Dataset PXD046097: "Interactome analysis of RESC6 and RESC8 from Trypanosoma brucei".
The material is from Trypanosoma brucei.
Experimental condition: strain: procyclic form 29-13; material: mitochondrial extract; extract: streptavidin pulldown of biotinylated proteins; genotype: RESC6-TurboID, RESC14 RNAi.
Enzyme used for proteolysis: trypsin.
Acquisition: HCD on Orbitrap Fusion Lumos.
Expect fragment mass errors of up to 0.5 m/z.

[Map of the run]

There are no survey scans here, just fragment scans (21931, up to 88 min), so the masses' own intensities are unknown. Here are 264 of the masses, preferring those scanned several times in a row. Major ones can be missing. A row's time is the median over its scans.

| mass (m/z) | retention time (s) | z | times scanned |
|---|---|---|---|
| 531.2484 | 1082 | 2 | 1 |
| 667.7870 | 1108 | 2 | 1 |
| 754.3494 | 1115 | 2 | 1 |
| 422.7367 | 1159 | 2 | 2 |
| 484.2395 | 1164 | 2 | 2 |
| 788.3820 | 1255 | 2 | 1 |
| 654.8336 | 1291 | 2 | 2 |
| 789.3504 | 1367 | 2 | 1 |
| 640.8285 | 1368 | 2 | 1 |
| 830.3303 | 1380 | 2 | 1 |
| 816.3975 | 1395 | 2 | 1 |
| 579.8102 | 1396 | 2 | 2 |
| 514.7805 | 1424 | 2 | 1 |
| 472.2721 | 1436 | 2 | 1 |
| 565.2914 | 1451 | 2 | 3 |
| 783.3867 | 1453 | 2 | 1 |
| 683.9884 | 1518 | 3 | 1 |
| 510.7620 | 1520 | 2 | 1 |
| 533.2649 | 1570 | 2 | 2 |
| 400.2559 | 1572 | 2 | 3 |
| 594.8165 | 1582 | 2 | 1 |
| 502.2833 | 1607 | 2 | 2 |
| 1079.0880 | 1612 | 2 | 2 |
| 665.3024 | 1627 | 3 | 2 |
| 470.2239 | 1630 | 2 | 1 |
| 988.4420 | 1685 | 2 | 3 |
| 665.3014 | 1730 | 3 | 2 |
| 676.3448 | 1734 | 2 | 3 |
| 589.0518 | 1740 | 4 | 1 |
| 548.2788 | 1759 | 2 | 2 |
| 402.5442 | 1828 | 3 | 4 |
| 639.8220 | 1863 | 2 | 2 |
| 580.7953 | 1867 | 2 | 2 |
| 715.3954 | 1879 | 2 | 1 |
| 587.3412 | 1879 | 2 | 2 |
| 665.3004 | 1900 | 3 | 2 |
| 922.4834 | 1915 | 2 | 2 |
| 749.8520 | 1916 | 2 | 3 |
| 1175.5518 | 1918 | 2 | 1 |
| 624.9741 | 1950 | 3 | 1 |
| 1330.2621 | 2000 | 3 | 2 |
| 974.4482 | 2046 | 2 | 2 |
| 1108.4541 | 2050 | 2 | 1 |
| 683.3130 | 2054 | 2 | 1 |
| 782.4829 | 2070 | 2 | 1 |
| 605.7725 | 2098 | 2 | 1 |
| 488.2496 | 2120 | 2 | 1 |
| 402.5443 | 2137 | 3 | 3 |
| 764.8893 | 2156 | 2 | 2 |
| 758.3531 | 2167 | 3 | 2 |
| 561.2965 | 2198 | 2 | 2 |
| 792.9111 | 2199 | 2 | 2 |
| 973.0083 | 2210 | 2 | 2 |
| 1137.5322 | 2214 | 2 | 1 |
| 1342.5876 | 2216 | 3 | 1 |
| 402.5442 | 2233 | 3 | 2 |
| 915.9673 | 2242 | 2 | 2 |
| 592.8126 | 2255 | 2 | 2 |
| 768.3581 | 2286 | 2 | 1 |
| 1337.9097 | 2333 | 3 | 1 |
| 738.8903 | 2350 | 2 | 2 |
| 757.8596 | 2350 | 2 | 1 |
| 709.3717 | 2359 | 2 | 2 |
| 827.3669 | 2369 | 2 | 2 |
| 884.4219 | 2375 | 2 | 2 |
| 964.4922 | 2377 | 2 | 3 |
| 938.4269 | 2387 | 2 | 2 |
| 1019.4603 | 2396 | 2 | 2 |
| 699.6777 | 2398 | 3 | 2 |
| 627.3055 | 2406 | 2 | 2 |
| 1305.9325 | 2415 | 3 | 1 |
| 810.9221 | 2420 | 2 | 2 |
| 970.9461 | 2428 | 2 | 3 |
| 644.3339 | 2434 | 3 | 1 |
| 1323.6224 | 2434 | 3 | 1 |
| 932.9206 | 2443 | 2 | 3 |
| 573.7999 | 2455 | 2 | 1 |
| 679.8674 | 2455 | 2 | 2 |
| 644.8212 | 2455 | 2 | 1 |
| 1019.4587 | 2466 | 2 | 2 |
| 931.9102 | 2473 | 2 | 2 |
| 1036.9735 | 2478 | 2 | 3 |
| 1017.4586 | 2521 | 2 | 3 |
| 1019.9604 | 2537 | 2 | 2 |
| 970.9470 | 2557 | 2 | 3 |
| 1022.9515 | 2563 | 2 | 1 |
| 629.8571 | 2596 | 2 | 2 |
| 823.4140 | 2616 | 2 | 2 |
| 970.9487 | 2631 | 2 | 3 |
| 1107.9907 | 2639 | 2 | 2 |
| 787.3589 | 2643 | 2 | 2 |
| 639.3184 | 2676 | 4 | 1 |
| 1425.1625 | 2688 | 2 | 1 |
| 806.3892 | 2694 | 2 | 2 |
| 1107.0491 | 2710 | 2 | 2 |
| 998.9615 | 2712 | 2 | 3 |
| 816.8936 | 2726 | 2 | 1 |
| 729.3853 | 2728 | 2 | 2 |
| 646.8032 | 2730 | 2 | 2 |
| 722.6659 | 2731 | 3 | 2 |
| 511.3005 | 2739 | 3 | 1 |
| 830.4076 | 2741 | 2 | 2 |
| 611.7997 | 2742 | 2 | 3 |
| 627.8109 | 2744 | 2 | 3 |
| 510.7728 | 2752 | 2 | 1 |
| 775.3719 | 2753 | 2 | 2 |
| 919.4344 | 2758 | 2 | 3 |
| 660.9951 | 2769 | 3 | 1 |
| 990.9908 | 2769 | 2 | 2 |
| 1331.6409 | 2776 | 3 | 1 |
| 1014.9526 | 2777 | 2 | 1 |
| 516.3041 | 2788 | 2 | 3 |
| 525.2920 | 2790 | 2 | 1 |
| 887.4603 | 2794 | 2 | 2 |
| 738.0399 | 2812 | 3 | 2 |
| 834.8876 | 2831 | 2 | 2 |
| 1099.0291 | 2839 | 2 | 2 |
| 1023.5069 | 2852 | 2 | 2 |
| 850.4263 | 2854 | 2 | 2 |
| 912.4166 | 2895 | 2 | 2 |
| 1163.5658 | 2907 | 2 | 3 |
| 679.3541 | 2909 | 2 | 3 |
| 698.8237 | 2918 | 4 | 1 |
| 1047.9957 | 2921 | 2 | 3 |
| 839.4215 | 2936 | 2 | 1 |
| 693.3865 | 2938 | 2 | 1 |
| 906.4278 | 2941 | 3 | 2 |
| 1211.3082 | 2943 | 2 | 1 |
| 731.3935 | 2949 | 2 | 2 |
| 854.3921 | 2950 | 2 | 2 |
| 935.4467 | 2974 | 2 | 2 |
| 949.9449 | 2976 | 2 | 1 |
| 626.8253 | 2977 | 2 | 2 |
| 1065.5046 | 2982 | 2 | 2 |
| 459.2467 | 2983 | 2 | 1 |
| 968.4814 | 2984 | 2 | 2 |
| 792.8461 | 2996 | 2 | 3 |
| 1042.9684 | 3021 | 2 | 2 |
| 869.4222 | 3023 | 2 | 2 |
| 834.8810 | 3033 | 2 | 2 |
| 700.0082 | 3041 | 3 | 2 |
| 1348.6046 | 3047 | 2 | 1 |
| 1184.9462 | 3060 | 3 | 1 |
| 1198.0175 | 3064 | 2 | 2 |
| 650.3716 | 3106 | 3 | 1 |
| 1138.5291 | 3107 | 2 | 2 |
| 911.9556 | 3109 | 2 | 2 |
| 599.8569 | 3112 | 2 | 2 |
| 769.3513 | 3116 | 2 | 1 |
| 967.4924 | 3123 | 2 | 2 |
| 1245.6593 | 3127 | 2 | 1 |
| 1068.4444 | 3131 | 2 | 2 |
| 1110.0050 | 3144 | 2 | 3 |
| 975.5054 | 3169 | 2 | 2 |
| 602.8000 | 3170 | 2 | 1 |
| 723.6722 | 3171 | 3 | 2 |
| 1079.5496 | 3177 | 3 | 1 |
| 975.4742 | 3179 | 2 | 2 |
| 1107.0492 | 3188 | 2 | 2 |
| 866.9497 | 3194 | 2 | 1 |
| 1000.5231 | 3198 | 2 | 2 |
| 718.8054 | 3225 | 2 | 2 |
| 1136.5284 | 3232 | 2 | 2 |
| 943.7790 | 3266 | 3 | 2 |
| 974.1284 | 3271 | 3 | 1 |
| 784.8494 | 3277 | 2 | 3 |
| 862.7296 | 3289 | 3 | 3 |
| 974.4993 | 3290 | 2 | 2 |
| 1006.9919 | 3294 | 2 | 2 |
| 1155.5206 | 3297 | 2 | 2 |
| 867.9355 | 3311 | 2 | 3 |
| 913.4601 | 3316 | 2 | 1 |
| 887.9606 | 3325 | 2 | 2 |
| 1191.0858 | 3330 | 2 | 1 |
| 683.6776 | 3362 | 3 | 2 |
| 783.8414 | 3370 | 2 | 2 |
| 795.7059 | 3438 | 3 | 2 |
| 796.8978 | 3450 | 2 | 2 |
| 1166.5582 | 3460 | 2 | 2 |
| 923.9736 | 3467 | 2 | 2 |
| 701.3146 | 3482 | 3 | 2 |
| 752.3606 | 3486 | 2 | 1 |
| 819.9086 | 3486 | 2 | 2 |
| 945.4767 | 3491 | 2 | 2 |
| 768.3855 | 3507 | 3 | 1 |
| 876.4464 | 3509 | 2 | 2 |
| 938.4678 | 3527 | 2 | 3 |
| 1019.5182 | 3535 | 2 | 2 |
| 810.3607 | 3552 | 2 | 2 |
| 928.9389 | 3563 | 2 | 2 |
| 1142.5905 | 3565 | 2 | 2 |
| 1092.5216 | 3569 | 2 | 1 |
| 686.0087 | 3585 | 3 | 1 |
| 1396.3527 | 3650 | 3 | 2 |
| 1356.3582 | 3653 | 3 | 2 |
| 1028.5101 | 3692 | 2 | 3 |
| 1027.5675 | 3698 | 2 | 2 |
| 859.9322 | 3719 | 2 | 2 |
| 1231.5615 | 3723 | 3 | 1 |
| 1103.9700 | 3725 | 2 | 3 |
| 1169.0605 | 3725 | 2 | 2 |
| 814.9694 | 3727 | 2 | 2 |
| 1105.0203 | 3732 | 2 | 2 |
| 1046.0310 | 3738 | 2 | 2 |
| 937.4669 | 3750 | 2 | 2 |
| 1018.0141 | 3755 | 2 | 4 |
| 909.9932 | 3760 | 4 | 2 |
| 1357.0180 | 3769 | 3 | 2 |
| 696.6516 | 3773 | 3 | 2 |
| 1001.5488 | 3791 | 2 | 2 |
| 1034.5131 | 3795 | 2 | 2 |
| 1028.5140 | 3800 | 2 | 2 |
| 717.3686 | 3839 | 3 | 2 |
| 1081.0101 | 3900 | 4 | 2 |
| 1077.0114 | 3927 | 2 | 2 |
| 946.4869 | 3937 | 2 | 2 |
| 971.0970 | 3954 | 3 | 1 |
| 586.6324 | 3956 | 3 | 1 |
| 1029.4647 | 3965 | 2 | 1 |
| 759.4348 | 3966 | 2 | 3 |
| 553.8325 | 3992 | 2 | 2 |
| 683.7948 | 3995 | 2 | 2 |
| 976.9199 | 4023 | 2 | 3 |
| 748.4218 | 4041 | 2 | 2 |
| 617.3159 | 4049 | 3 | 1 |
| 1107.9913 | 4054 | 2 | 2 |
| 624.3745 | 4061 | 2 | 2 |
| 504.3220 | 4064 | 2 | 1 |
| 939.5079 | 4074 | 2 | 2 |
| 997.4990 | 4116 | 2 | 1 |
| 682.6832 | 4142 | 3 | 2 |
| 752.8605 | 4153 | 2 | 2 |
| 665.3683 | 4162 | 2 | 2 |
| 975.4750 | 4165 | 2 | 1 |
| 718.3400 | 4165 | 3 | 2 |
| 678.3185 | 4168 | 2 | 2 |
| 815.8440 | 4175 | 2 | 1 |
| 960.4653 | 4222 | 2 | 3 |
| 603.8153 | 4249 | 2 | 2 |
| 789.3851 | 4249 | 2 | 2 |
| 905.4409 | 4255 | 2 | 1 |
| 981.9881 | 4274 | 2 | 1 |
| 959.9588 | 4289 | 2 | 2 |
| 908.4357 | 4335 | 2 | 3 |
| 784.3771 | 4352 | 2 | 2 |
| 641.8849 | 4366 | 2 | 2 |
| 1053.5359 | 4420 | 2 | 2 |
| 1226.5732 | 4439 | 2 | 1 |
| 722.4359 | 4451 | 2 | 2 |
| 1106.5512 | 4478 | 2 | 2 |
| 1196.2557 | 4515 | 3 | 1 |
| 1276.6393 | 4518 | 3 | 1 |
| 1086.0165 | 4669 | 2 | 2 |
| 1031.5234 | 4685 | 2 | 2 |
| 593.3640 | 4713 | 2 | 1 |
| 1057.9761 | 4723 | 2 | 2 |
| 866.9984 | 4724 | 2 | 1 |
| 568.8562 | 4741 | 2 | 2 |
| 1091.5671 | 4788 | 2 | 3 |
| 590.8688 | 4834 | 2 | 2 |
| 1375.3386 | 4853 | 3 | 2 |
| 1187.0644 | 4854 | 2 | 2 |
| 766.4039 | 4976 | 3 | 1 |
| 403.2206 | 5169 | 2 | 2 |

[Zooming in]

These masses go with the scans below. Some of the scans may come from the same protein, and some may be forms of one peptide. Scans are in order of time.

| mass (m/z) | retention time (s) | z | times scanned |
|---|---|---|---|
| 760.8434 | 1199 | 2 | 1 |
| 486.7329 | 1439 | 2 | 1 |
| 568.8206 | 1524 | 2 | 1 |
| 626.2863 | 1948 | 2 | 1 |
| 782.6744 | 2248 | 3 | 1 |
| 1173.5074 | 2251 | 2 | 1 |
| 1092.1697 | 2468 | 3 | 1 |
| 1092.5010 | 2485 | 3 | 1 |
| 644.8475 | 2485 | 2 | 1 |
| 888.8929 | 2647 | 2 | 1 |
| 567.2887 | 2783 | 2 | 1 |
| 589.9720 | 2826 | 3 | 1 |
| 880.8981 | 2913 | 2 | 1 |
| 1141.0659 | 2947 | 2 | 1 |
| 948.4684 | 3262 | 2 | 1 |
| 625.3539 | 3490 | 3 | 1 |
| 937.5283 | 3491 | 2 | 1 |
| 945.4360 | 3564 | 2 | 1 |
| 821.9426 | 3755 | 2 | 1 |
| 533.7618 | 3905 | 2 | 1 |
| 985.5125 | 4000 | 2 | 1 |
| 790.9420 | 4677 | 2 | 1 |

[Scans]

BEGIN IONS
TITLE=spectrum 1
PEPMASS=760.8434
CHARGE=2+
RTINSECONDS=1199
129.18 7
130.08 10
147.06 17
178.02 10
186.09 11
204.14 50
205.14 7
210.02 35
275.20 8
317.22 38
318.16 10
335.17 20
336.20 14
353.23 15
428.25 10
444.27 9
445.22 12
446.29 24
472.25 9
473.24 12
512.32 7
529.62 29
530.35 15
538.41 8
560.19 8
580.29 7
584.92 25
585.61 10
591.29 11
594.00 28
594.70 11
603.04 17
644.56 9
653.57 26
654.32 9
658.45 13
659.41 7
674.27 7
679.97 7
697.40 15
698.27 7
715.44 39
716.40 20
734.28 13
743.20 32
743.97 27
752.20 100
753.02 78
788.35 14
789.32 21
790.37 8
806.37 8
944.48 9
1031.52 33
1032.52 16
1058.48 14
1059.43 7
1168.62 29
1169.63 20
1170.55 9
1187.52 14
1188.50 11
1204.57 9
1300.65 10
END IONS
Matched peaks:
m/z 147.06: y1
m/z 204.14: y2
m/z 317.22: y3
m/z 446.29: y4
m/z 658.45: y6
m/z 715.44: y7
m/z 944.48: y9
m/z 1031.52: y10
m/z 1168.62: y11
m/z 584.92: y11^2
m/z 653.57: y12^2
m/z 353.23: b3
m/z 806.37: b7
m/z 538.41: b10^2
m/z 1204.57: b11
m/z 129.18: y1-18
m/z 130.08: y1-17
m/z 186.09: y2-18
m/z 428.25: y4-18
m/z 335.17: b3-18
m/z 472.25: b4-18
m/z 473.24: b4-17
m/z 560.19: b5-17
m/z 674.27: b6-17
m/z 788.35: b7-18
m/z 789.32: b7-17
m/z 1058.48: b10-17
m/z 1187.52: b11-17
m/z 1300.65: b12-17
m/z 752.20: precursor-18^2
m/z 659.41: y6 M+1
m/z 716.40: y7 M+1
m/z 790.37: b7-17 M+1
m/z 1032.52: y10 M+1
m/z 1059.43: b10-17 M+1
m/z 1169.63: y11 M+1
m/z 1188.50: b11-17 M+1
Proposed peptide: QSHHSNDGPDELGK
Estimated confidence: 99%

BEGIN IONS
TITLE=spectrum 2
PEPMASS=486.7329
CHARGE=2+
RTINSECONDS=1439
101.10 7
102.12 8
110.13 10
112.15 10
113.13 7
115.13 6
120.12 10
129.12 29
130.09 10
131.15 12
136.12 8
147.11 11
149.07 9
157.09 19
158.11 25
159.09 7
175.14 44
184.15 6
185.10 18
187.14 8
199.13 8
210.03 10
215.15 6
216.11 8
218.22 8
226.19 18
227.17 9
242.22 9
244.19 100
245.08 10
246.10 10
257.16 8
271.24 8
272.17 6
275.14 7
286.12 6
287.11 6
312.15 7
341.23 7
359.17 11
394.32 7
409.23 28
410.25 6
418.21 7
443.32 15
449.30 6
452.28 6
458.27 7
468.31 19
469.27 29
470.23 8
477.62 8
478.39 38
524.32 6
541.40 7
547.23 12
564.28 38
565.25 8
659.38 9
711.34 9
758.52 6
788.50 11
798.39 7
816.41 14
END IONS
Matched peaks:
m/z 175.14: y1
m/z 409.23: y3
m/z 524.32: y4
m/z 816.41: y6
m/z 449.30: b3
m/z 564.28: b4
m/z 711.34: b5
m/z 157.09: y1-18
m/z 158.11: y1-17
m/z 244.19: y2-18
m/z 547.23: b4-17
m/z 129.12: a1
m/z 477.62: precursor-18^2
m/z 120.12: imm(F)
m/z 136.12: imm(Y)
m/z 410.25: y3 M+1
m/z 565.25: b4 M+1
Proposed peptide: RYEDFSR
Estimated confidence: 99%

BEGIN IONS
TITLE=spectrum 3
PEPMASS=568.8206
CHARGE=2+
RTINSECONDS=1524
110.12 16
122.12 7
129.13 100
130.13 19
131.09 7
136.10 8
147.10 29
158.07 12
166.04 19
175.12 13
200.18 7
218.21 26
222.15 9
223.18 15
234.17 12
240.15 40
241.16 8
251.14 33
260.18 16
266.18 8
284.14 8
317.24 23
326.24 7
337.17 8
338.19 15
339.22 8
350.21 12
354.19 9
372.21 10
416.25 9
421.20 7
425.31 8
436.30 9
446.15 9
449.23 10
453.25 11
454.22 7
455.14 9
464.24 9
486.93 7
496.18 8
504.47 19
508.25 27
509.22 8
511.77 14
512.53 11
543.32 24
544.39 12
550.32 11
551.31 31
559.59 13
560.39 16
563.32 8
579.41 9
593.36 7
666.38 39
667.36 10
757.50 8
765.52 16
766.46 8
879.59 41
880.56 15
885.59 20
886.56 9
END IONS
Matched peaks:
m/z 147.10: y1
m/z 218.21: y2
m/z 317.24: y3
m/z 416.25: y4
m/z 579.41: y5
m/z 666.38: y6
m/z 765.52: y7
m/z 879.59: y8
m/z 504.47: y9^2
m/z 372.21: b3
m/z 129.13: y1-18
m/z 200.18: y2-18
m/z 240.15: b2-18
m/z 354.19: b3-18
m/z 453.25: b4-18
m/z 136.10: imm(Y)
m/z 667.36: y6 M+1
m/z 766.46: y7 M+1
m/z 880.56: y8 M+1
Proposed peptide: EKNVSYVVAK
Estimated confidence: 99%

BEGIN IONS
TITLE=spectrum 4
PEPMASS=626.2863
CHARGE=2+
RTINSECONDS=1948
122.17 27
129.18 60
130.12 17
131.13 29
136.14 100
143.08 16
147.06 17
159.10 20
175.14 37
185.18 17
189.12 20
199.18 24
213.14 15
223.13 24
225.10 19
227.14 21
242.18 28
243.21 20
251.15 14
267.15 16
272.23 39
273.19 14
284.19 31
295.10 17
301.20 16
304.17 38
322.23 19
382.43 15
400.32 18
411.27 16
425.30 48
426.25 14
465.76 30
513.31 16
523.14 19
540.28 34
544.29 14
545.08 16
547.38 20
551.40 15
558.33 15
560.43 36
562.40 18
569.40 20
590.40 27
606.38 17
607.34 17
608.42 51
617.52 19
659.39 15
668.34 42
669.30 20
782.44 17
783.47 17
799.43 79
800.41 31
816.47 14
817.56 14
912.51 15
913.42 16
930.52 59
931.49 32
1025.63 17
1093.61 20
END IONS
Matched peaks:
m/z 175.14: y1
m/z 425.30: y3
m/z 540.28: y4
m/z 668.34: y5
m/z 799.43: y6
m/z 400.32: y6^2
m/z 930.52: y7
m/z 465.76: y7^2
m/z 1093.61: y8
m/z 547.38: y8^2
m/z 159.10: b2
m/z 322.23: b3
m/z 913.42: y7-17
m/z 304.17: b3-18
m/z 131.13: a2
m/z 617.52: precursor-18^2
m/z 136.14: imm(Y)
m/z 426.25: y3 M+1
m/z 669.30: y5 M+1
m/z 800.41: y6 M+1
m/z 931.49: y7 M+1
Proposed peptide: ASYMMQDHLR
Estimated confidence: 99%

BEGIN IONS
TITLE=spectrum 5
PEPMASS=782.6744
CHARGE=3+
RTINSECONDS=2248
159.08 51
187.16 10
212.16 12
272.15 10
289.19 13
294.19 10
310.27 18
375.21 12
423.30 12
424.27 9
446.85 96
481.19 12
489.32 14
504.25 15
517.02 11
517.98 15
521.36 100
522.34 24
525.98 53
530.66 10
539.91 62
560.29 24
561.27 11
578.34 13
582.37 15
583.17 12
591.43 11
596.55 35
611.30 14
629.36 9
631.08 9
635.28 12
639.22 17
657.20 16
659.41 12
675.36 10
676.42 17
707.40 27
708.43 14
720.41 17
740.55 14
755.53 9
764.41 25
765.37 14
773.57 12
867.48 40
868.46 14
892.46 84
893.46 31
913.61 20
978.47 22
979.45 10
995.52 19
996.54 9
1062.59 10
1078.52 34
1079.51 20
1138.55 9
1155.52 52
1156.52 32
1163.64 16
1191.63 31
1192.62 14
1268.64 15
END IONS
Matched peaks:
m/z 310.27: y2
m/z 424.27: y3
m/z 521.36: y4
m/z 707.40: y6
m/z 867.48: y7
m/z 995.52: y8
m/z 1155.52: y9
m/z 578.34: y9^2
m/z 1268.64: y10
m/z 294.19: b2
m/z 423.30: b3
m/z 212.16: b3^2
m/z 591.43: b5
m/z 720.41: b6
m/z 892.46: b8
m/z 446.85: b8^2
m/z 1078.52: b9
m/z 539.91: b9^2
m/z 1191.63: b10
m/z 596.55: b10^2
m/z 676.42: b11^2
m/z 740.55: b12^2
m/z 913.61: b15^2
m/z 978.47: y8-17
m/z 159.08: imm(W)
m/z 522.34: y4 M+1
m/z 708.43: y6 M+1
m/z 868.46: y7 M+1
m/z 893.46: b8 M+1
m/z 979.45: y8-17 M+1
m/z 996.54: y8 M+1
m/z 1079.51: b9 M+1
m/z 1156.52: y9 M+1
m/z 1192.62: b10 M+1
Proposed peptide: HREPAEGDWLC(cam)QC(cam)GEPNYK
Estimated confidence: 99%

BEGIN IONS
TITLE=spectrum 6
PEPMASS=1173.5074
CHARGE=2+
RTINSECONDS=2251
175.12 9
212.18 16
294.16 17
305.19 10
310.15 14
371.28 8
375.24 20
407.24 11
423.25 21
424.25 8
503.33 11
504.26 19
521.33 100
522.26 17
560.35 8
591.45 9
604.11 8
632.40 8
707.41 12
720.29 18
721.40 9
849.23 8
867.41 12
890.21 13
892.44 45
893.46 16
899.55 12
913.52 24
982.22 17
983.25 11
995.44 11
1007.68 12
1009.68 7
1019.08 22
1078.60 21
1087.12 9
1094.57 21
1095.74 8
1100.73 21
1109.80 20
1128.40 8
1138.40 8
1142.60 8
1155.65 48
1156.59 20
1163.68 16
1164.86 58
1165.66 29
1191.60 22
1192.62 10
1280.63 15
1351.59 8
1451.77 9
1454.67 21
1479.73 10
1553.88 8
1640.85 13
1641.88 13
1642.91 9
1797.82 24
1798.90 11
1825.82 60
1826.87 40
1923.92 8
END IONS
Same neutral mass as scan 5, at another charge and at about the same time. The peaks in common include scan 5's b15^2, y2, y3, y4, y6, y7, y8 and y9.
Matched peaks:
m/z 310.15: y2
m/z 424.25: y3
m/z 521.33: y4
m/z 707.41: y6
m/z 867.41: y7
m/z 995.44: y8
m/z 1155.65: y9
m/z 1454.67: y11
m/z 1923.92: y16
m/z 294.16: b2
m/z 423.25: b3
m/z 591.45: b5
m/z 720.29: b6
m/z 892.44: b8
m/z 1078.60: b9
m/z 1191.60: b10
m/z 1351.59: b11
m/z 1479.73: b12
m/z 1825.82: b15
m/z 913.52: b15^2
m/z 1019.08: b17^2
m/z 1100.73: b18^2
m/z 407.24: y3-17
m/z 504.26: y4-17
m/z 632.40: y5-18
m/z 1138.40: y9-17
m/z 1797.82: a15
m/z 503.33: b4-17 or y4-18
m/z 1164.86: precursor-18^2
m/z 522.26: y4 M+1
m/z 721.40: b6 M+1
m/z 893.46: b8 M+1
m/z 1156.59: y9 M+1
m/z 1192.62: b10 M+1
Proposed peptide: HREPAEGDWLC(cam)QC(cam)GEPNYK
Estimated confidence: 99%

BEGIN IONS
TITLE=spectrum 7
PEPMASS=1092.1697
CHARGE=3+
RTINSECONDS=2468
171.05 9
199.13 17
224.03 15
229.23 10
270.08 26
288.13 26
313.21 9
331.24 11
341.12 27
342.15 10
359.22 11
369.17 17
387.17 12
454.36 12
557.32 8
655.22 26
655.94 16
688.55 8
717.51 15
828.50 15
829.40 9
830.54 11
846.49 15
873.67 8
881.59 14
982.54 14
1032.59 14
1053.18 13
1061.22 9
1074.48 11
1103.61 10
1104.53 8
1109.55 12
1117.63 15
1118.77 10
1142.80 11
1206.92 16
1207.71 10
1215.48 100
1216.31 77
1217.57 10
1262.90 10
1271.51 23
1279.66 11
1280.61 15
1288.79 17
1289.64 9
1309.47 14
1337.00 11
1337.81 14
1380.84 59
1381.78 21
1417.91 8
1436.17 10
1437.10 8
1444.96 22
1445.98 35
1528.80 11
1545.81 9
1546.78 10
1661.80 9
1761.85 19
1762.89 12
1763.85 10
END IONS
Matched peaks:
m/z 1032.59: y9
m/z 1103.61: y10
m/z 1217.57: y11
m/z 1288.79: y12
m/z 1417.91: y13
m/z 1545.81: y14
m/z 1761.85: y16
m/z 881.59: y16^2
m/z 1053.18: y19^2
m/z 1337.00: y24^2
m/z 1444.96: y26^2
m/z 288.13: b3
m/z 387.17: b4
m/z 1528.80: y14-17
m/z 199.13: b2-18
m/z 270.08: b3-18
m/z 717.51: y6 or b7
m/z 828.50: y7-18 or b8-18
m/z 846.49: y7 or b8
m/z 1215.48: y22^2 or b23^2
m/z 1279.66: y23^2 or b24^2
m/z 1104.53: y10 M+1
m/z 1289.64: y12 M+1
m/z 1546.78: y14 M+1
m/z 1762.89: y16 M+1
Proposed peptide: ESAVESNEPVQETITDQEANAGEEGERVEK
Estimated confidence: 99%

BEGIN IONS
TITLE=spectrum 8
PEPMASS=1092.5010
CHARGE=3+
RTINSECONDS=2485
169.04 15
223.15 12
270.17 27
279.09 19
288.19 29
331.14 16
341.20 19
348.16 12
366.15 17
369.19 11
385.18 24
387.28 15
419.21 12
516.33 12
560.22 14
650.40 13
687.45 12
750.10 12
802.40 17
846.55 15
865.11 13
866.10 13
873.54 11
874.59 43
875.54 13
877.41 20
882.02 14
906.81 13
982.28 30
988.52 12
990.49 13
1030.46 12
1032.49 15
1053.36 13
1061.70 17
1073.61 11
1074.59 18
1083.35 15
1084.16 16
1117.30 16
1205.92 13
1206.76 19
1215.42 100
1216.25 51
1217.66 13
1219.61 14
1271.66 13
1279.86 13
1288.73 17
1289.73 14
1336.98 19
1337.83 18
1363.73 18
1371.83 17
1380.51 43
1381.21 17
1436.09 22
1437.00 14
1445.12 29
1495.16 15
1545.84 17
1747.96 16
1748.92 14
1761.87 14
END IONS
Matched peaks:
m/z 846.55: y7
m/z 1032.49: y9
m/z 1217.66: y11
m/z 1288.73: y12
m/z 1545.84: y14
m/z 1761.87: y16
m/z 988.52: y18^2
m/z 1053.36: y19^2
m/z 1380.51: y25^2
m/z 1445.12: y26^2
m/z 1495.16: y27^2
m/z 288.19: b3
m/z 387.28: b4
m/z 516.33: b5
m/z 866.10: b16^2
m/z 1371.83: y25-18^2
m/z 270.17: b3-18
m/z 369.19: b4-18
m/z 1206.76: b23-18^2 or y22-18^2
m/z 1215.42: b23^2 or y22^2
m/z 1289.73: y12 M+1
Proposed peptide: ESAVESNEPVQ(deam)ETITDQEANAGEEGERVEK
Estimated confidence: 35%
Also possible: ESAVESN(deam)EPVQETITDQEANAGEEGERVEK (confidence 25%); ESAVESNEPVQETITDQEANAGEEGERVEK at M+1 (confidence 25%); ESAVESNEPVQETITDQ(deam)EANAGEEGERVEK (confidence 5%)

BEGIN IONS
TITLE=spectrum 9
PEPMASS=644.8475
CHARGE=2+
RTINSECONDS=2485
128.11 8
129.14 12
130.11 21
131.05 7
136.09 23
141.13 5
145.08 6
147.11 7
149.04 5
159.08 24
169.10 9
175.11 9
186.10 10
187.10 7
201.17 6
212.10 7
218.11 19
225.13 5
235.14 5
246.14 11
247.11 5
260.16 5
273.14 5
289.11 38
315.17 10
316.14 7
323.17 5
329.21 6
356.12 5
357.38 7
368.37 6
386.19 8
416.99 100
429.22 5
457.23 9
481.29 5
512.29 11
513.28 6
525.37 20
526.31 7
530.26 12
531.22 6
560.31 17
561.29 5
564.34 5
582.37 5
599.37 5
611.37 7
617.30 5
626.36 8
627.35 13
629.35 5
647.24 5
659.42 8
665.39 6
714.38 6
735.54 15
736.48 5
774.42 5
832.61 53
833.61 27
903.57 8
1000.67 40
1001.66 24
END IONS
Matched peaks:
m/z 175.11: y1
m/z 525.37: y5
m/z 735.54: y7
m/z 832.61: y8
m/z 416.99: y8^2
m/z 903.57: y9
m/z 1000.67: y10
m/z 218.11: b2
m/z 289.11: b3
m/z 386.19: b4
m/z 457.23: b5
m/z 429.22: a5
m/z 833.61: y8 M+1
m/z 1001.66: y10 M+1
Proposed peptide: C(cam)GAPAPPLPPGVR
Estimated confidence: 99%

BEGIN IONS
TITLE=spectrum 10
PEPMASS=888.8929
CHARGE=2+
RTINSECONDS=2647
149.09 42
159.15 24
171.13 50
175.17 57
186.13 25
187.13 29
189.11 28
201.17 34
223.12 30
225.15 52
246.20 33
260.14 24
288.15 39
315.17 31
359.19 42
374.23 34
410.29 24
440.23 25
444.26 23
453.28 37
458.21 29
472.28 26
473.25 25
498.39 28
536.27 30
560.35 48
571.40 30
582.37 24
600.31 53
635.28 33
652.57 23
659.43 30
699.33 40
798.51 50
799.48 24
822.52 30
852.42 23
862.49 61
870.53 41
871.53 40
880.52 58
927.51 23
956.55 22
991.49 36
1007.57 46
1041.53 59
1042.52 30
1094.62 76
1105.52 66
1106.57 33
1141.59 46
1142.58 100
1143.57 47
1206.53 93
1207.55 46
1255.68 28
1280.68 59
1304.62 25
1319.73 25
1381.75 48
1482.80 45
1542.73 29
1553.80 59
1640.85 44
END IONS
Matched peaks:
m/z 175.17: y1
m/z 453.28: y3
m/z 600.31: y4
m/z 699.33: y5
m/z 862.49: y6
m/z 991.49: y7
m/z 1105.52: y8
m/z 1206.53: y9
m/z 1319.73: y10
m/z 171.13: b2
m/z 458.21: b5
m/z 571.40: b6
m/z 582.37: y4-18
m/z 440.23: b5-18
m/z 315.17: a4
m/z 1106.57: y8 M+1
m/z 1207.55: y9 M+1
Proposed peptide: VAGDDLTNEYVM(ox)YDR
Estimated confidence: 99%

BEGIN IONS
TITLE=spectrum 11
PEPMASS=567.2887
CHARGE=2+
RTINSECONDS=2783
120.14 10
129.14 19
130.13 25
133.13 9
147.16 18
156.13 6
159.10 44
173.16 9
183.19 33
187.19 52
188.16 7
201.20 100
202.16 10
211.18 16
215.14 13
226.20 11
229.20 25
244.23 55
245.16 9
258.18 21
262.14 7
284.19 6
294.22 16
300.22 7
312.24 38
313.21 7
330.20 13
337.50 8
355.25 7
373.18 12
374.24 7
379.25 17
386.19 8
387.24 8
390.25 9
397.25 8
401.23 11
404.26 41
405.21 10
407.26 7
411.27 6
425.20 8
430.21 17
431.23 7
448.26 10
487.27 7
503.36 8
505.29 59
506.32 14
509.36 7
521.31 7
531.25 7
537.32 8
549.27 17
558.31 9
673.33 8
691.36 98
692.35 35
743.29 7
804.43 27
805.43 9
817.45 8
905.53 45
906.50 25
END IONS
Matched peaks:
m/z 147.16: y1
m/z 244.23: y2
m/z 404.26: y3
m/z 505.29: y4
m/z 691.36: y5
m/z 804.43: y6
m/z 905.53: y7
m/z 229.20: b2
m/z 330.20: b3
m/z 129.14: y1-18
m/z 130.13: y1-17
m/z 226.20: y2-18
m/z 386.19: y3-18
m/z 487.27: y4-18
m/z 673.33: y5-18
m/z 211.18: b2-18
m/z 312.24: b3-18
m/z 425.20: b4-18
m/z 201.20: a2
m/z 558.31: precursor-18^2
m/z 159.10: imm(W)
m/z 405.21: y3 M+1
m/z 506.32: y4 M+1
m/z 692.35: y5 M+1
m/z 805.43: y6 M+1
m/z 906.50: y7 M+1
Proposed peptide: EVTLWTC(cam)PK
Estimated confidence: 99%

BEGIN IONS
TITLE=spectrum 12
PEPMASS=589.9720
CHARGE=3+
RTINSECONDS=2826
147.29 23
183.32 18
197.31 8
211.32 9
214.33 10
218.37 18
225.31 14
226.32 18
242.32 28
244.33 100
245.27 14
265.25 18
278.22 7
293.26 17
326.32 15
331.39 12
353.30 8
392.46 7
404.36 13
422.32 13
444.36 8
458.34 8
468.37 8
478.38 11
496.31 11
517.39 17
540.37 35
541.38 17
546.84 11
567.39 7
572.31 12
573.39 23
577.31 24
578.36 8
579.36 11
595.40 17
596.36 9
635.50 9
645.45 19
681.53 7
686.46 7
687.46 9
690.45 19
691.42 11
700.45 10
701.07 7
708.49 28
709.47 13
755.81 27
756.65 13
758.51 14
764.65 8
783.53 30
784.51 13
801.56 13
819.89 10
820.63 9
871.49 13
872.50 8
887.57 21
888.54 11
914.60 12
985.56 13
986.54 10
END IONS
Matched peaks:
m/z 147.29: y1
m/z 244.33: y2
m/z 458.34: y4
m/z 573.39: y5
m/z 686.46: y6
m/z 783.53: y7
m/z 392.46: y7^2
m/z 687.46: y12^2
m/z 496.31: b5
m/z 595.40: b6
m/z 708.49: b7
m/z 871.49: b8
m/z 985.56: b9
m/z 278.22: y5-18^2
m/z 690.45: b7-18
m/z 468.37: a5
m/z 567.39: a6
m/z 596.36: b6 M+1
m/z 709.47: b7 M+1
m/z 784.51: y7 M+1
m/z 872.50: b8 M+1
Proposed peptide: EGAHTVLYNPIDVDPK
Estimated confidence: 99%

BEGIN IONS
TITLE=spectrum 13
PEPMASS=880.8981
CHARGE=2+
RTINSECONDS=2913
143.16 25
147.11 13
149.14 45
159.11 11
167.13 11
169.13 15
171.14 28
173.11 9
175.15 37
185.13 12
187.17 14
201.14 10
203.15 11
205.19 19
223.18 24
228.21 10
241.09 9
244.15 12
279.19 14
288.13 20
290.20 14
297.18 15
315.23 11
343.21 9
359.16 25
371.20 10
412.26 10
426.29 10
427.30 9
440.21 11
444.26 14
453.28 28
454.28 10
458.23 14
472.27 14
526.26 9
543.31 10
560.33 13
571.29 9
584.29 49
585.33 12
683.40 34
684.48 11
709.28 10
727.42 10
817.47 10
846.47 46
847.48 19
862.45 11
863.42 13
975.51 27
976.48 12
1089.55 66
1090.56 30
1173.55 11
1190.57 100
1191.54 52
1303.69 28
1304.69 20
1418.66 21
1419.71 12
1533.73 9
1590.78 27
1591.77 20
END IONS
Relative to scan 10, this peptide measures about 15.99 Da lighter. Recurring here: that scan's b2, b5, b6, y1 and y3. Moved by the same mass: that scan's y4 to 584.29, y5 to 683.40, y6 to 846.47, y7 to 975.51, y8 to 1089.55.
Matched peaks:
m/z 175.15: y1
m/z 290.20: y2
m/z 453.28: y3
m/z 584.29: y4
m/z 683.40: y5
m/z 846.47: y6
m/z 975.51: y7
m/z 1089.55: y8
m/z 1190.57: y9
m/z 1303.69: y10
m/z 1418.66: y11
m/z 1533.73: y12
m/z 1590.78: y13
m/z 171.14: b2
m/z 228.21: b3
m/z 343.21: b4
m/z 458.23: b5
m/z 571.29: b6
m/z 1173.55: y9-17
m/z 440.21: b5-18
m/z 143.16: a2
m/z 315.23: a4
m/z 543.31: a6
m/z 454.28: y3 M+1
m/z 585.33: y4 M+1
m/z 684.48: y5 M+1
m/z 847.48: y6 M+1
m/z 976.48: y7 M+1
m/z 1090.56: y8 M+1
m/z 1191.54: y9 M+1
m/z 1304.69: y10 M+1
m/z 1419.71: y11 M+1
m/z 1591.77: y13 M+1
Proposed peptide: VAGDDLTNEYVMYDR
Estimated confidence: 99%

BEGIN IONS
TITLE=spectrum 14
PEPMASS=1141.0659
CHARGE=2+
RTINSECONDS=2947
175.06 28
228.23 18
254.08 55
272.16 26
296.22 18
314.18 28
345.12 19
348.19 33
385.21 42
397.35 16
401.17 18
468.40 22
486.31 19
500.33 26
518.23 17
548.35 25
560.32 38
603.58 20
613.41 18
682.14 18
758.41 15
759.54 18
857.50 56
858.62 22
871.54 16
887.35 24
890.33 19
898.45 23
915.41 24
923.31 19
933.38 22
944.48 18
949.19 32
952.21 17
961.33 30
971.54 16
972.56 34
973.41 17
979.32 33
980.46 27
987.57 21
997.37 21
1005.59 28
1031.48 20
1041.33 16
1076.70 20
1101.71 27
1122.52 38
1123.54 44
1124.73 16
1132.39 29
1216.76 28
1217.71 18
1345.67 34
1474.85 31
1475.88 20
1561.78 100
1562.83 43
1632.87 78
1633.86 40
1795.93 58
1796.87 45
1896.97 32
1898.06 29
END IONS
Matched peaks:
m/z 560.32: y4
m/z 857.50: y7
m/z 972.56: y8
m/z 1101.71: y9
m/z 1216.76: y10
m/z 1345.67: y11
m/z 1474.85: y12
m/z 1561.78: y13
m/z 1632.87: y14
m/z 1795.93: y15
m/z 898.45: y15^2
m/z 1896.97: y16
m/z 949.19: y16^2
m/z 1005.59: y17^2
m/z 272.16: b3
m/z 385.21: b4
m/z 486.31: b5
m/z 254.08: b3-18
m/z 468.40: b5-18
m/z 1132.39: precursor-18^2
m/z 858.62: y7 M+1
m/z 973.41: y8 M+1
m/z 1217.71: y10 M+1
m/z 1475.88: y12 M+1
m/z 1562.83: y13 M+1
m/z 1633.86: y14 M+1
m/z 1796.87: y15 M+1
m/z 1898.06: y16 M+1
Proposed peptide: ATVLTYASEEDEDALLREQK
Estimated confidence: 99%

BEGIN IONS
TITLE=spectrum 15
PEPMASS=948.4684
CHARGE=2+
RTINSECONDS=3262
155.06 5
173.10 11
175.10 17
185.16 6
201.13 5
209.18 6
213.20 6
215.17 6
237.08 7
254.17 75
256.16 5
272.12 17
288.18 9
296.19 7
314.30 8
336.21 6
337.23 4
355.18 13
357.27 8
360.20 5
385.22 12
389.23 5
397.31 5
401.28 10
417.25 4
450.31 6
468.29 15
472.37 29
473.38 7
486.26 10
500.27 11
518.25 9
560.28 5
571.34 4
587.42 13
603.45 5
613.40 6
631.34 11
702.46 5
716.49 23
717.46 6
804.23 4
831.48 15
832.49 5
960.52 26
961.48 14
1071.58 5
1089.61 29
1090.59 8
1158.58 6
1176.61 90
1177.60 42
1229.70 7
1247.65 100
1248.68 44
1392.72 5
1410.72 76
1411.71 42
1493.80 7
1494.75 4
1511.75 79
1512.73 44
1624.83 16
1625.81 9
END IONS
Compared with scan 14, this peptide measures about 385.19 Da lighter. Shared peaks include that scan's b3, b4 and b5. Moved by the same mass: scan 14's y4 to 175.10 (y1 here), y7 to 472.37 (y4 here), y8 to 587.42 (y5 here), y9 to 716.49 (y6 here), y10 to 831.48 (y7 here).
Matched peaks:
m/z 175.10: y1
m/z 288.18: y2
m/z 401.28: y3
m/z 472.37: y4
m/z 587.42: y5
m/z 716.49: y6
m/z 831.48: y7
m/z 960.52: y8
m/z 1089.61: y9
m/z 1176.61: y10
m/z 1247.65: y11
m/z 1410.72: y12
m/z 1511.75: y13
m/z 1624.83: y14
m/z 173.10: b2
m/z 272.12: b3
m/z 385.22: b4
m/z 486.26: b5
m/z 1071.58: y9-18
m/z 1158.58: y10-18
m/z 1229.70: y11-18
m/z 1392.72: y12-18
m/z 1493.80: y13-18
m/z 155.06: b2-18
m/z 254.17: b3-18
m/z 468.29: b5-18
m/z 631.34: b6-18
m/z 702.46: b7-18
m/z 357.27: a4
m/z 473.38: y4 M+1
m/z 717.46: y6 M+1
m/z 832.49: y7 M+1
m/z 961.48: y8 M+1
m/z 1090.59: y9 M+1
m/z 1177.60: y10 M+1
m/z 1248.68: y11 M+1
m/z 1411.71: y12 M+1
m/z 1512.73: y13 M+1
m/z 1625.81: y14 M+1
Proposed peptide: ATVLTYASEEDEDALLR
Estimated confidence: 99%

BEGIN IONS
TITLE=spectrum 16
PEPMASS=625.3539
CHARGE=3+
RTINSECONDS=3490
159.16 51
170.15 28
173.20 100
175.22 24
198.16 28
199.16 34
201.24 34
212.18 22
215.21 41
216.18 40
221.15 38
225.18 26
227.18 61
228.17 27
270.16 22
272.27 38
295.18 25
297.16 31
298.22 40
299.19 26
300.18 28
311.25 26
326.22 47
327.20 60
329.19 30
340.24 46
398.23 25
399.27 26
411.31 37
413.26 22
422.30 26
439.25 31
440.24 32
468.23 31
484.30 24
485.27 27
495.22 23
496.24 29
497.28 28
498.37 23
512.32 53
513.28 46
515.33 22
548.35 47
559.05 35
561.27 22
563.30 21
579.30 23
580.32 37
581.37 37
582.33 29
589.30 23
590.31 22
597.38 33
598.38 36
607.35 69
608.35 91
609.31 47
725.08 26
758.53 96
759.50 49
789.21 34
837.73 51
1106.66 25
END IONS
Matched peaks:
m/z 175.22: y1
m/z 548.35: y4
m/z 758.53: y6
m/z 1106.66: y9
m/z 789.21: y13^2
m/z 837.73: y14^2
m/z 201.24: b2
m/z 298.22: b3
m/z 413.26: b8^2
m/z 495.22: b9^2
m/z 559.05: b10^2
m/z 607.35: b11^2
m/z 173.20: a2
m/z 270.16: a3
m/z 399.27: a4
m/z 759.50: y6 M+1
Proposed peptide: SLPELVEGYKPLPLYR
Estimated confidence: 90%

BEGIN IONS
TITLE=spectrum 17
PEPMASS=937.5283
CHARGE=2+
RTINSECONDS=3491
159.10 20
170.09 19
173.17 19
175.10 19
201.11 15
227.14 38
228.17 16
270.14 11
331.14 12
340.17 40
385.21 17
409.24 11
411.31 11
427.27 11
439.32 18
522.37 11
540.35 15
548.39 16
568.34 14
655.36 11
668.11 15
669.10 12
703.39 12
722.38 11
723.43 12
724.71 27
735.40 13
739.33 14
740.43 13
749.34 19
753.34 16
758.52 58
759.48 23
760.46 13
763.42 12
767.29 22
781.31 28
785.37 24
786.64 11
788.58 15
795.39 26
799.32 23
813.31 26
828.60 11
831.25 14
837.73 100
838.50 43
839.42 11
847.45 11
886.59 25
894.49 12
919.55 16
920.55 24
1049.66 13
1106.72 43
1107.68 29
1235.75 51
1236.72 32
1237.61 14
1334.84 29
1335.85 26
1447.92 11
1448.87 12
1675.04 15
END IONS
The same neutral mass as scan 16, at another charge and at about the same time. The peaks in common include scan 16's b2, y1, y4, y6, y9 and y14^2.
Matched peaks:
m/z 175.10: y1
m/z 548.39: y4
m/z 758.52: y6
m/z 886.59: y7
m/z 1049.66: y8
m/z 1106.72: y9
m/z 1235.75: y10
m/z 1334.84: y11
m/z 668.11: y11^2
m/z 1447.92: y12
m/z 724.71: y12^2
m/z 837.73: y14^2
m/z 201.11: b2
m/z 427.27: b4
m/z 540.35: b5
m/z 409.24: b4-18
m/z 522.37: b5-18
m/z 173.17: a2
m/z 270.14: a3
m/z 759.48: y6 M+1
m/z 1107.68: y9 M+1
m/z 1236.72: y10 M+1
m/z 1335.85: y11 M+1
Proposed peptide: SLPELVEGYKPLPLYR
Estimated confidence: 99%

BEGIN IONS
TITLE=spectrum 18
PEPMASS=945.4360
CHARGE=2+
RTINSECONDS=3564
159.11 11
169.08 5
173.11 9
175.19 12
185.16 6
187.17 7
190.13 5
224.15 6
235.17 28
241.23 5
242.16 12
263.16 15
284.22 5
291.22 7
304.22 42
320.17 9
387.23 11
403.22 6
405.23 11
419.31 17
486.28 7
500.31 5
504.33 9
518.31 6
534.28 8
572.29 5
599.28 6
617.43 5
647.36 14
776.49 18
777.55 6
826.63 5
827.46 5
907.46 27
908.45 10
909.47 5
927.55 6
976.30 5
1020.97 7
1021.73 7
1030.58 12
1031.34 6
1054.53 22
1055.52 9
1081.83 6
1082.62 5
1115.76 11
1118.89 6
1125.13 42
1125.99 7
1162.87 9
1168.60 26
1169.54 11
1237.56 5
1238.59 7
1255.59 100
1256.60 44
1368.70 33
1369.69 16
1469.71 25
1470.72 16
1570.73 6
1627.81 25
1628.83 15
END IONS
Matched peaks:
m/z 175.19: y1
m/z 304.22: y2
m/z 419.31: y3
m/z 534.28: y4
m/z 647.36: y5
m/z 776.49: y6
m/z 907.46: y7
m/z 1054.53: y8
m/z 1168.60: y9
m/z 1255.59: y10
m/z 1368.70: y11
m/z 1469.71: y12
m/z 1570.73: y13
m/z 1627.81: y14
m/z 263.16: b2
m/z 320.17: b3
m/z 1237.56: y10-18
m/z 1238.59: y10-17
m/z 403.22: b4-18
m/z 504.33: b5-18
m/z 617.43: b6-18
m/z 235.17: a2
m/z 777.55: y6 M+1
m/z 908.45: y7 M+1
m/z 1055.52: y8 M+1
m/z 1169.54: y9 M+1
m/z 1256.60: y10 M+1
m/z 1369.69: y11 M+1
m/z 1470.72: y12 M+1
m/z 1628.83: y14 M+1
Proposed peptide: VYGTTISNFMELDDER
Estimated confidence: 99%

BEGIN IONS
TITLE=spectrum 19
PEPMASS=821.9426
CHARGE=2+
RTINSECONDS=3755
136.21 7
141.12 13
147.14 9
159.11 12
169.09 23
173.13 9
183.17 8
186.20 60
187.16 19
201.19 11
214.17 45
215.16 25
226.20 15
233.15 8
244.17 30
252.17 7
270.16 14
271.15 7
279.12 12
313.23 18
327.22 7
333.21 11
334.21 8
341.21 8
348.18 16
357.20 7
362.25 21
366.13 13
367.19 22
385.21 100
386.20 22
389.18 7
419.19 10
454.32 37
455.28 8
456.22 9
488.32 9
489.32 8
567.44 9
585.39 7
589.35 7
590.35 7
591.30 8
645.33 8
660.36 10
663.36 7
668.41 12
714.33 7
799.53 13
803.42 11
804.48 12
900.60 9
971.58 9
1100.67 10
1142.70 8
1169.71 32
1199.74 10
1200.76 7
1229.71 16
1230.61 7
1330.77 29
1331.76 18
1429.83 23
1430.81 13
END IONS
Matched peaks:
m/z 147.14: y1
m/z 244.17: y2
m/z 357.20: y3
m/z 454.32: y4
m/z 567.44: y5
m/z 668.41: y6
m/z 799.53: y7
m/z 1142.70: y10
m/z 1229.71: y11
m/z 1330.77: y12
m/z 1429.83: y13
m/z 214.17: b2
m/z 313.23: b3
m/z 226.20: y2-18
m/z 714.33: b7-17
m/z 186.20: a2
m/z 455.28: y4 M+1
m/z 1230.61: y11 M+1
m/z 1331.76: y12 M+1
m/z 1430.81: y13 M+1
Proposed peptide: NVVTSDDLMTLPLPK
Estimated confidence: 99%

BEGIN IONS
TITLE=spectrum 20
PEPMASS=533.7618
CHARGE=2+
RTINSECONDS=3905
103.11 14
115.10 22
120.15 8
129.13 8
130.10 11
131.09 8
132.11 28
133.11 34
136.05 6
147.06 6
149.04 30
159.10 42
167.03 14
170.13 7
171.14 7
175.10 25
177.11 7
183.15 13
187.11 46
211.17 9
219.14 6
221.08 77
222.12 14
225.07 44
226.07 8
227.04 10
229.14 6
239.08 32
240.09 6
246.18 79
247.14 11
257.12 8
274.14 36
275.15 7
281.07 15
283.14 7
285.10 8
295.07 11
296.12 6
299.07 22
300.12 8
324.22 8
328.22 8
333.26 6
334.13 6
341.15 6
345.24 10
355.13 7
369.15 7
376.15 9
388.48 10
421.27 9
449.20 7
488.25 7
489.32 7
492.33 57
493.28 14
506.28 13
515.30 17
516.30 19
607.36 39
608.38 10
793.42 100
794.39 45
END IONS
Matched peaks:
m/z 175.10: y1
m/z 345.24: y3
m/z 492.33: y4
m/z 607.36: y5
m/z 793.42: y6
m/z 328.22: y3-17
m/z 246.18: a2
m/z 257.12: y2-17 or b2-17
m/z 274.14: b2 or y2
m/z 120.15: imm(F)
m/z 159.10: imm(W)
m/z 493.28: y4 M+1
m/z 608.38: y5 M+1
m/z 794.39: y6 M+1
Proposed peptide: SWWDFAVR
Estimated confidence: 99%

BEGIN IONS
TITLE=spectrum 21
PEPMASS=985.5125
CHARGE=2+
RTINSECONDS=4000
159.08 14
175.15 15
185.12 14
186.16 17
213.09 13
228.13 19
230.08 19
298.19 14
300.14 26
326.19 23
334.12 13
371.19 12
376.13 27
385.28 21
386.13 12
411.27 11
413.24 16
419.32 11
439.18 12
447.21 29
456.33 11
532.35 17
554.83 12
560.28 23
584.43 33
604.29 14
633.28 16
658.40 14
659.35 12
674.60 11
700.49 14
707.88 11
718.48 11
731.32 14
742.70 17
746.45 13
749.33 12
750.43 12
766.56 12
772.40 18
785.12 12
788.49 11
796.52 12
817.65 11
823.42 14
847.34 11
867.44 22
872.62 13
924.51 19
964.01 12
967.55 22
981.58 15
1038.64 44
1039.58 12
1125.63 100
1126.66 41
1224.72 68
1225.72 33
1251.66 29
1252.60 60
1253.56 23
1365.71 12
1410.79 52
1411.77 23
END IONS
Matched peaks:
m/z 175.15: y1
m/z 385.28: y3
m/z 456.33: y4
m/z 584.43: y5
m/z 867.44: y8
m/z 924.51: y9
m/z 981.58: y10
m/z 1038.64: y11
m/z 1125.63: y12
m/z 1224.72: y13
m/z 1410.79: y14
m/z 376.13: b3
m/z 447.21: b4
m/z 560.28: b5
m/z 746.45: b6
m/z 419.32: a4
m/z 532.35: a5
m/z 718.48: a6
m/z 159.08: imm(W)
m/z 1039.58: y11 M+1
m/z 1126.66: y12 M+1
m/z 1225.72: y13 M+1
m/z 1411.77: y14 M+1
Proposed peptide: LFDALWVSGGGPADQAPLR
Estimated confidence: 99%

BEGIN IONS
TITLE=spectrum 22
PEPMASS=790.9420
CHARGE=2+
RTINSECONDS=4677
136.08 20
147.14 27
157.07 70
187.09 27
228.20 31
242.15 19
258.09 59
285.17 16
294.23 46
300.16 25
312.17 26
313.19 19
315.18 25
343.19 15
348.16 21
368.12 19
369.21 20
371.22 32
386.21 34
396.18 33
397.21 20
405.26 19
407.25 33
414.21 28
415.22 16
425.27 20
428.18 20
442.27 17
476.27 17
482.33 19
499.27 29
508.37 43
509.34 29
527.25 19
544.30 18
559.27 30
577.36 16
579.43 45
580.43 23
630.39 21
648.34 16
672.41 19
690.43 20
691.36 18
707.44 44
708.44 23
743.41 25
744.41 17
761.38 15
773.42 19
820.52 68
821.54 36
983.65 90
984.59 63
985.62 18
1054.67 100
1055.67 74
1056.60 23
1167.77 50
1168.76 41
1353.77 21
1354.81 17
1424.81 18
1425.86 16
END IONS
Matched peaks:
m/z 147.14: y1
m/z 294.23: y2
m/z 407.25: y3
m/z 508.37: y4
m/z 579.43: y5
m/z 707.44: y6
m/z 820.52: y7
m/z 983.65: y8
m/z 1054.67: y9
m/z 1167.77: y10
m/z 1353.77: y12
m/z 1424.81: y13
m/z 157.07: b2
m/z 228.20: b3
m/z 285.17: b4
m/z 414.21: b5
m/z 527.25: b6
m/z 761.38: b8
m/z 690.43: y6-17
m/z 396.18: b5-18
m/z 743.41: b8-18
m/z 386.21: a5
m/z 499.27: a6
m/z 136.08: imm(Y)
m/z 708.44: y6 M+1
m/z 821.54: y7 M+1
m/z 984.59: y8 M+1
m/z 1055.67: y9 M+1
m/z 1168.76: y10 M+1
m/z 1354.81: y12 M+1
m/z 1425.86: y13 M+1
Proposed peptide: GVAGELAYLQATIFK
Estimated confidence: 99%

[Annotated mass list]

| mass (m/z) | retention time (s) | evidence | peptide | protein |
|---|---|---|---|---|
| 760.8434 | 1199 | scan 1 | QSHHSNDGPDELGK | Uncharacterized protein (Q38F77) |
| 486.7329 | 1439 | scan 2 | RYEDFSR | REH2 DRSM domain-containing protein (Q4FKH6) |
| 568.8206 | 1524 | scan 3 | EKNVSYVVAK | Tb08.10K10.200 |
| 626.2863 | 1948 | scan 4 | ASYMMQDHLR | Uncharacterized protein (Q38F77) |
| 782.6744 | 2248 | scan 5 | HREPAEGDWLC(cam)QC(cam)GEPNYK | Tb08.4A8.264 |
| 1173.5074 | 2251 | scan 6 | HREPAEGDWLC(cam)QC(cam)GEPNYK | Tb08.4A8.264 |
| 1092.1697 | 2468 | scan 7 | ESAVESNEPVQETITDQEANAGEEGERVEK | Adenosine transporter, putative (Q38EK0) |
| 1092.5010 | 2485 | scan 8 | ESAVESNEPVQ(deam)ETITDQEANAGEEGERVEK (modification uncertain) | Adenosine transporter, putative (Q38EK0) |
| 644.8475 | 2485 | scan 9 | C(cam)GAPAPPLPPGVR | Tb08.4A8.264 |
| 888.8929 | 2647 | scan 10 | VAGDDLTNEYVM(ox)YDR | Uncharacterized protein (Q38F77) |
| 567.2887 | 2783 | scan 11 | EVTLWTC(cam)PK | Tb08.4A8.264 |
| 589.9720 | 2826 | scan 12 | EGAHTVLYNPIDVDPK | Uncharacterized protein (Q38F77) |
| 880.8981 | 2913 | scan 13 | VAGDDLTNEYVMYDR | Uncharacterized protein (Q38F77) |
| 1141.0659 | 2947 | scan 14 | ATVLTYASEEDEDALLREQK | Uncharacterized protein (Q38F77) |
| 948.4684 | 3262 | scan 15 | ATVLTYASEEDEDALLR | Uncharacterized protein (Q38F77) |
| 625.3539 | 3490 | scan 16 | SLPELVEGYKPLPLYR | Uncharacterized protein (Q38AK3) |
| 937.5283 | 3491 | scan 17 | SLPELVEGYKPLPLYR | Uncharacterized protein (Q38AK3) |
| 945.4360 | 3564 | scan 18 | VYGTTISNFMELDDER | Tb08.10K10.200 |
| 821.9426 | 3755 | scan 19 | NVVTSDDLMTLPLPK | Tb08.10K10.200 |
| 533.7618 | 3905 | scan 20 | SWWDFAVR | REH2 DRSM domain-containing protein (Q4FKH6) |
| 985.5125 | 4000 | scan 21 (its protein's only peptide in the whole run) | LFDALWVSGGGPADQAPLR | Tb07.27E10.260 (rests on one peptide) |
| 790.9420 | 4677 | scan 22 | GVAGELAYLQATIFK | REH2 DRSM domain-containing protein (Q4FKH6) |

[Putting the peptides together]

- Scans 1, 4, 10, 12, 13, 14 and 15: 6 peptides of Uncharacterized protein (Tb09.160.3260, Q38F77). These scans cover residues 5-14, 118-137, 185-198, 206-221 and 377-391 of its 495 residues.
- Scans 2, 20 and 22: 3 peptides of REH2 DRSM domain-containing protein (Tb11.0320, Q4FKH6). These scans cover residues 268-274, 284-298 and 871-878 of its 933 residues.
- Scans 3, 18 and 19: 3 peptides of Dihydrolipoamide dehydrogenase, point mutation (Tb08.10K10.200, Q57YU0). These scans cover residues 93-108, 186-200 and 413-422 of its 546 residues.
- Scans 5, 6, 9 and 11: 3 peptides of RanBP2-type domain-containing protein (Tb08.4A8.264, Q57UY6). These scans cover residues 50-68, 76-88 and 132-140 of its 168 residues.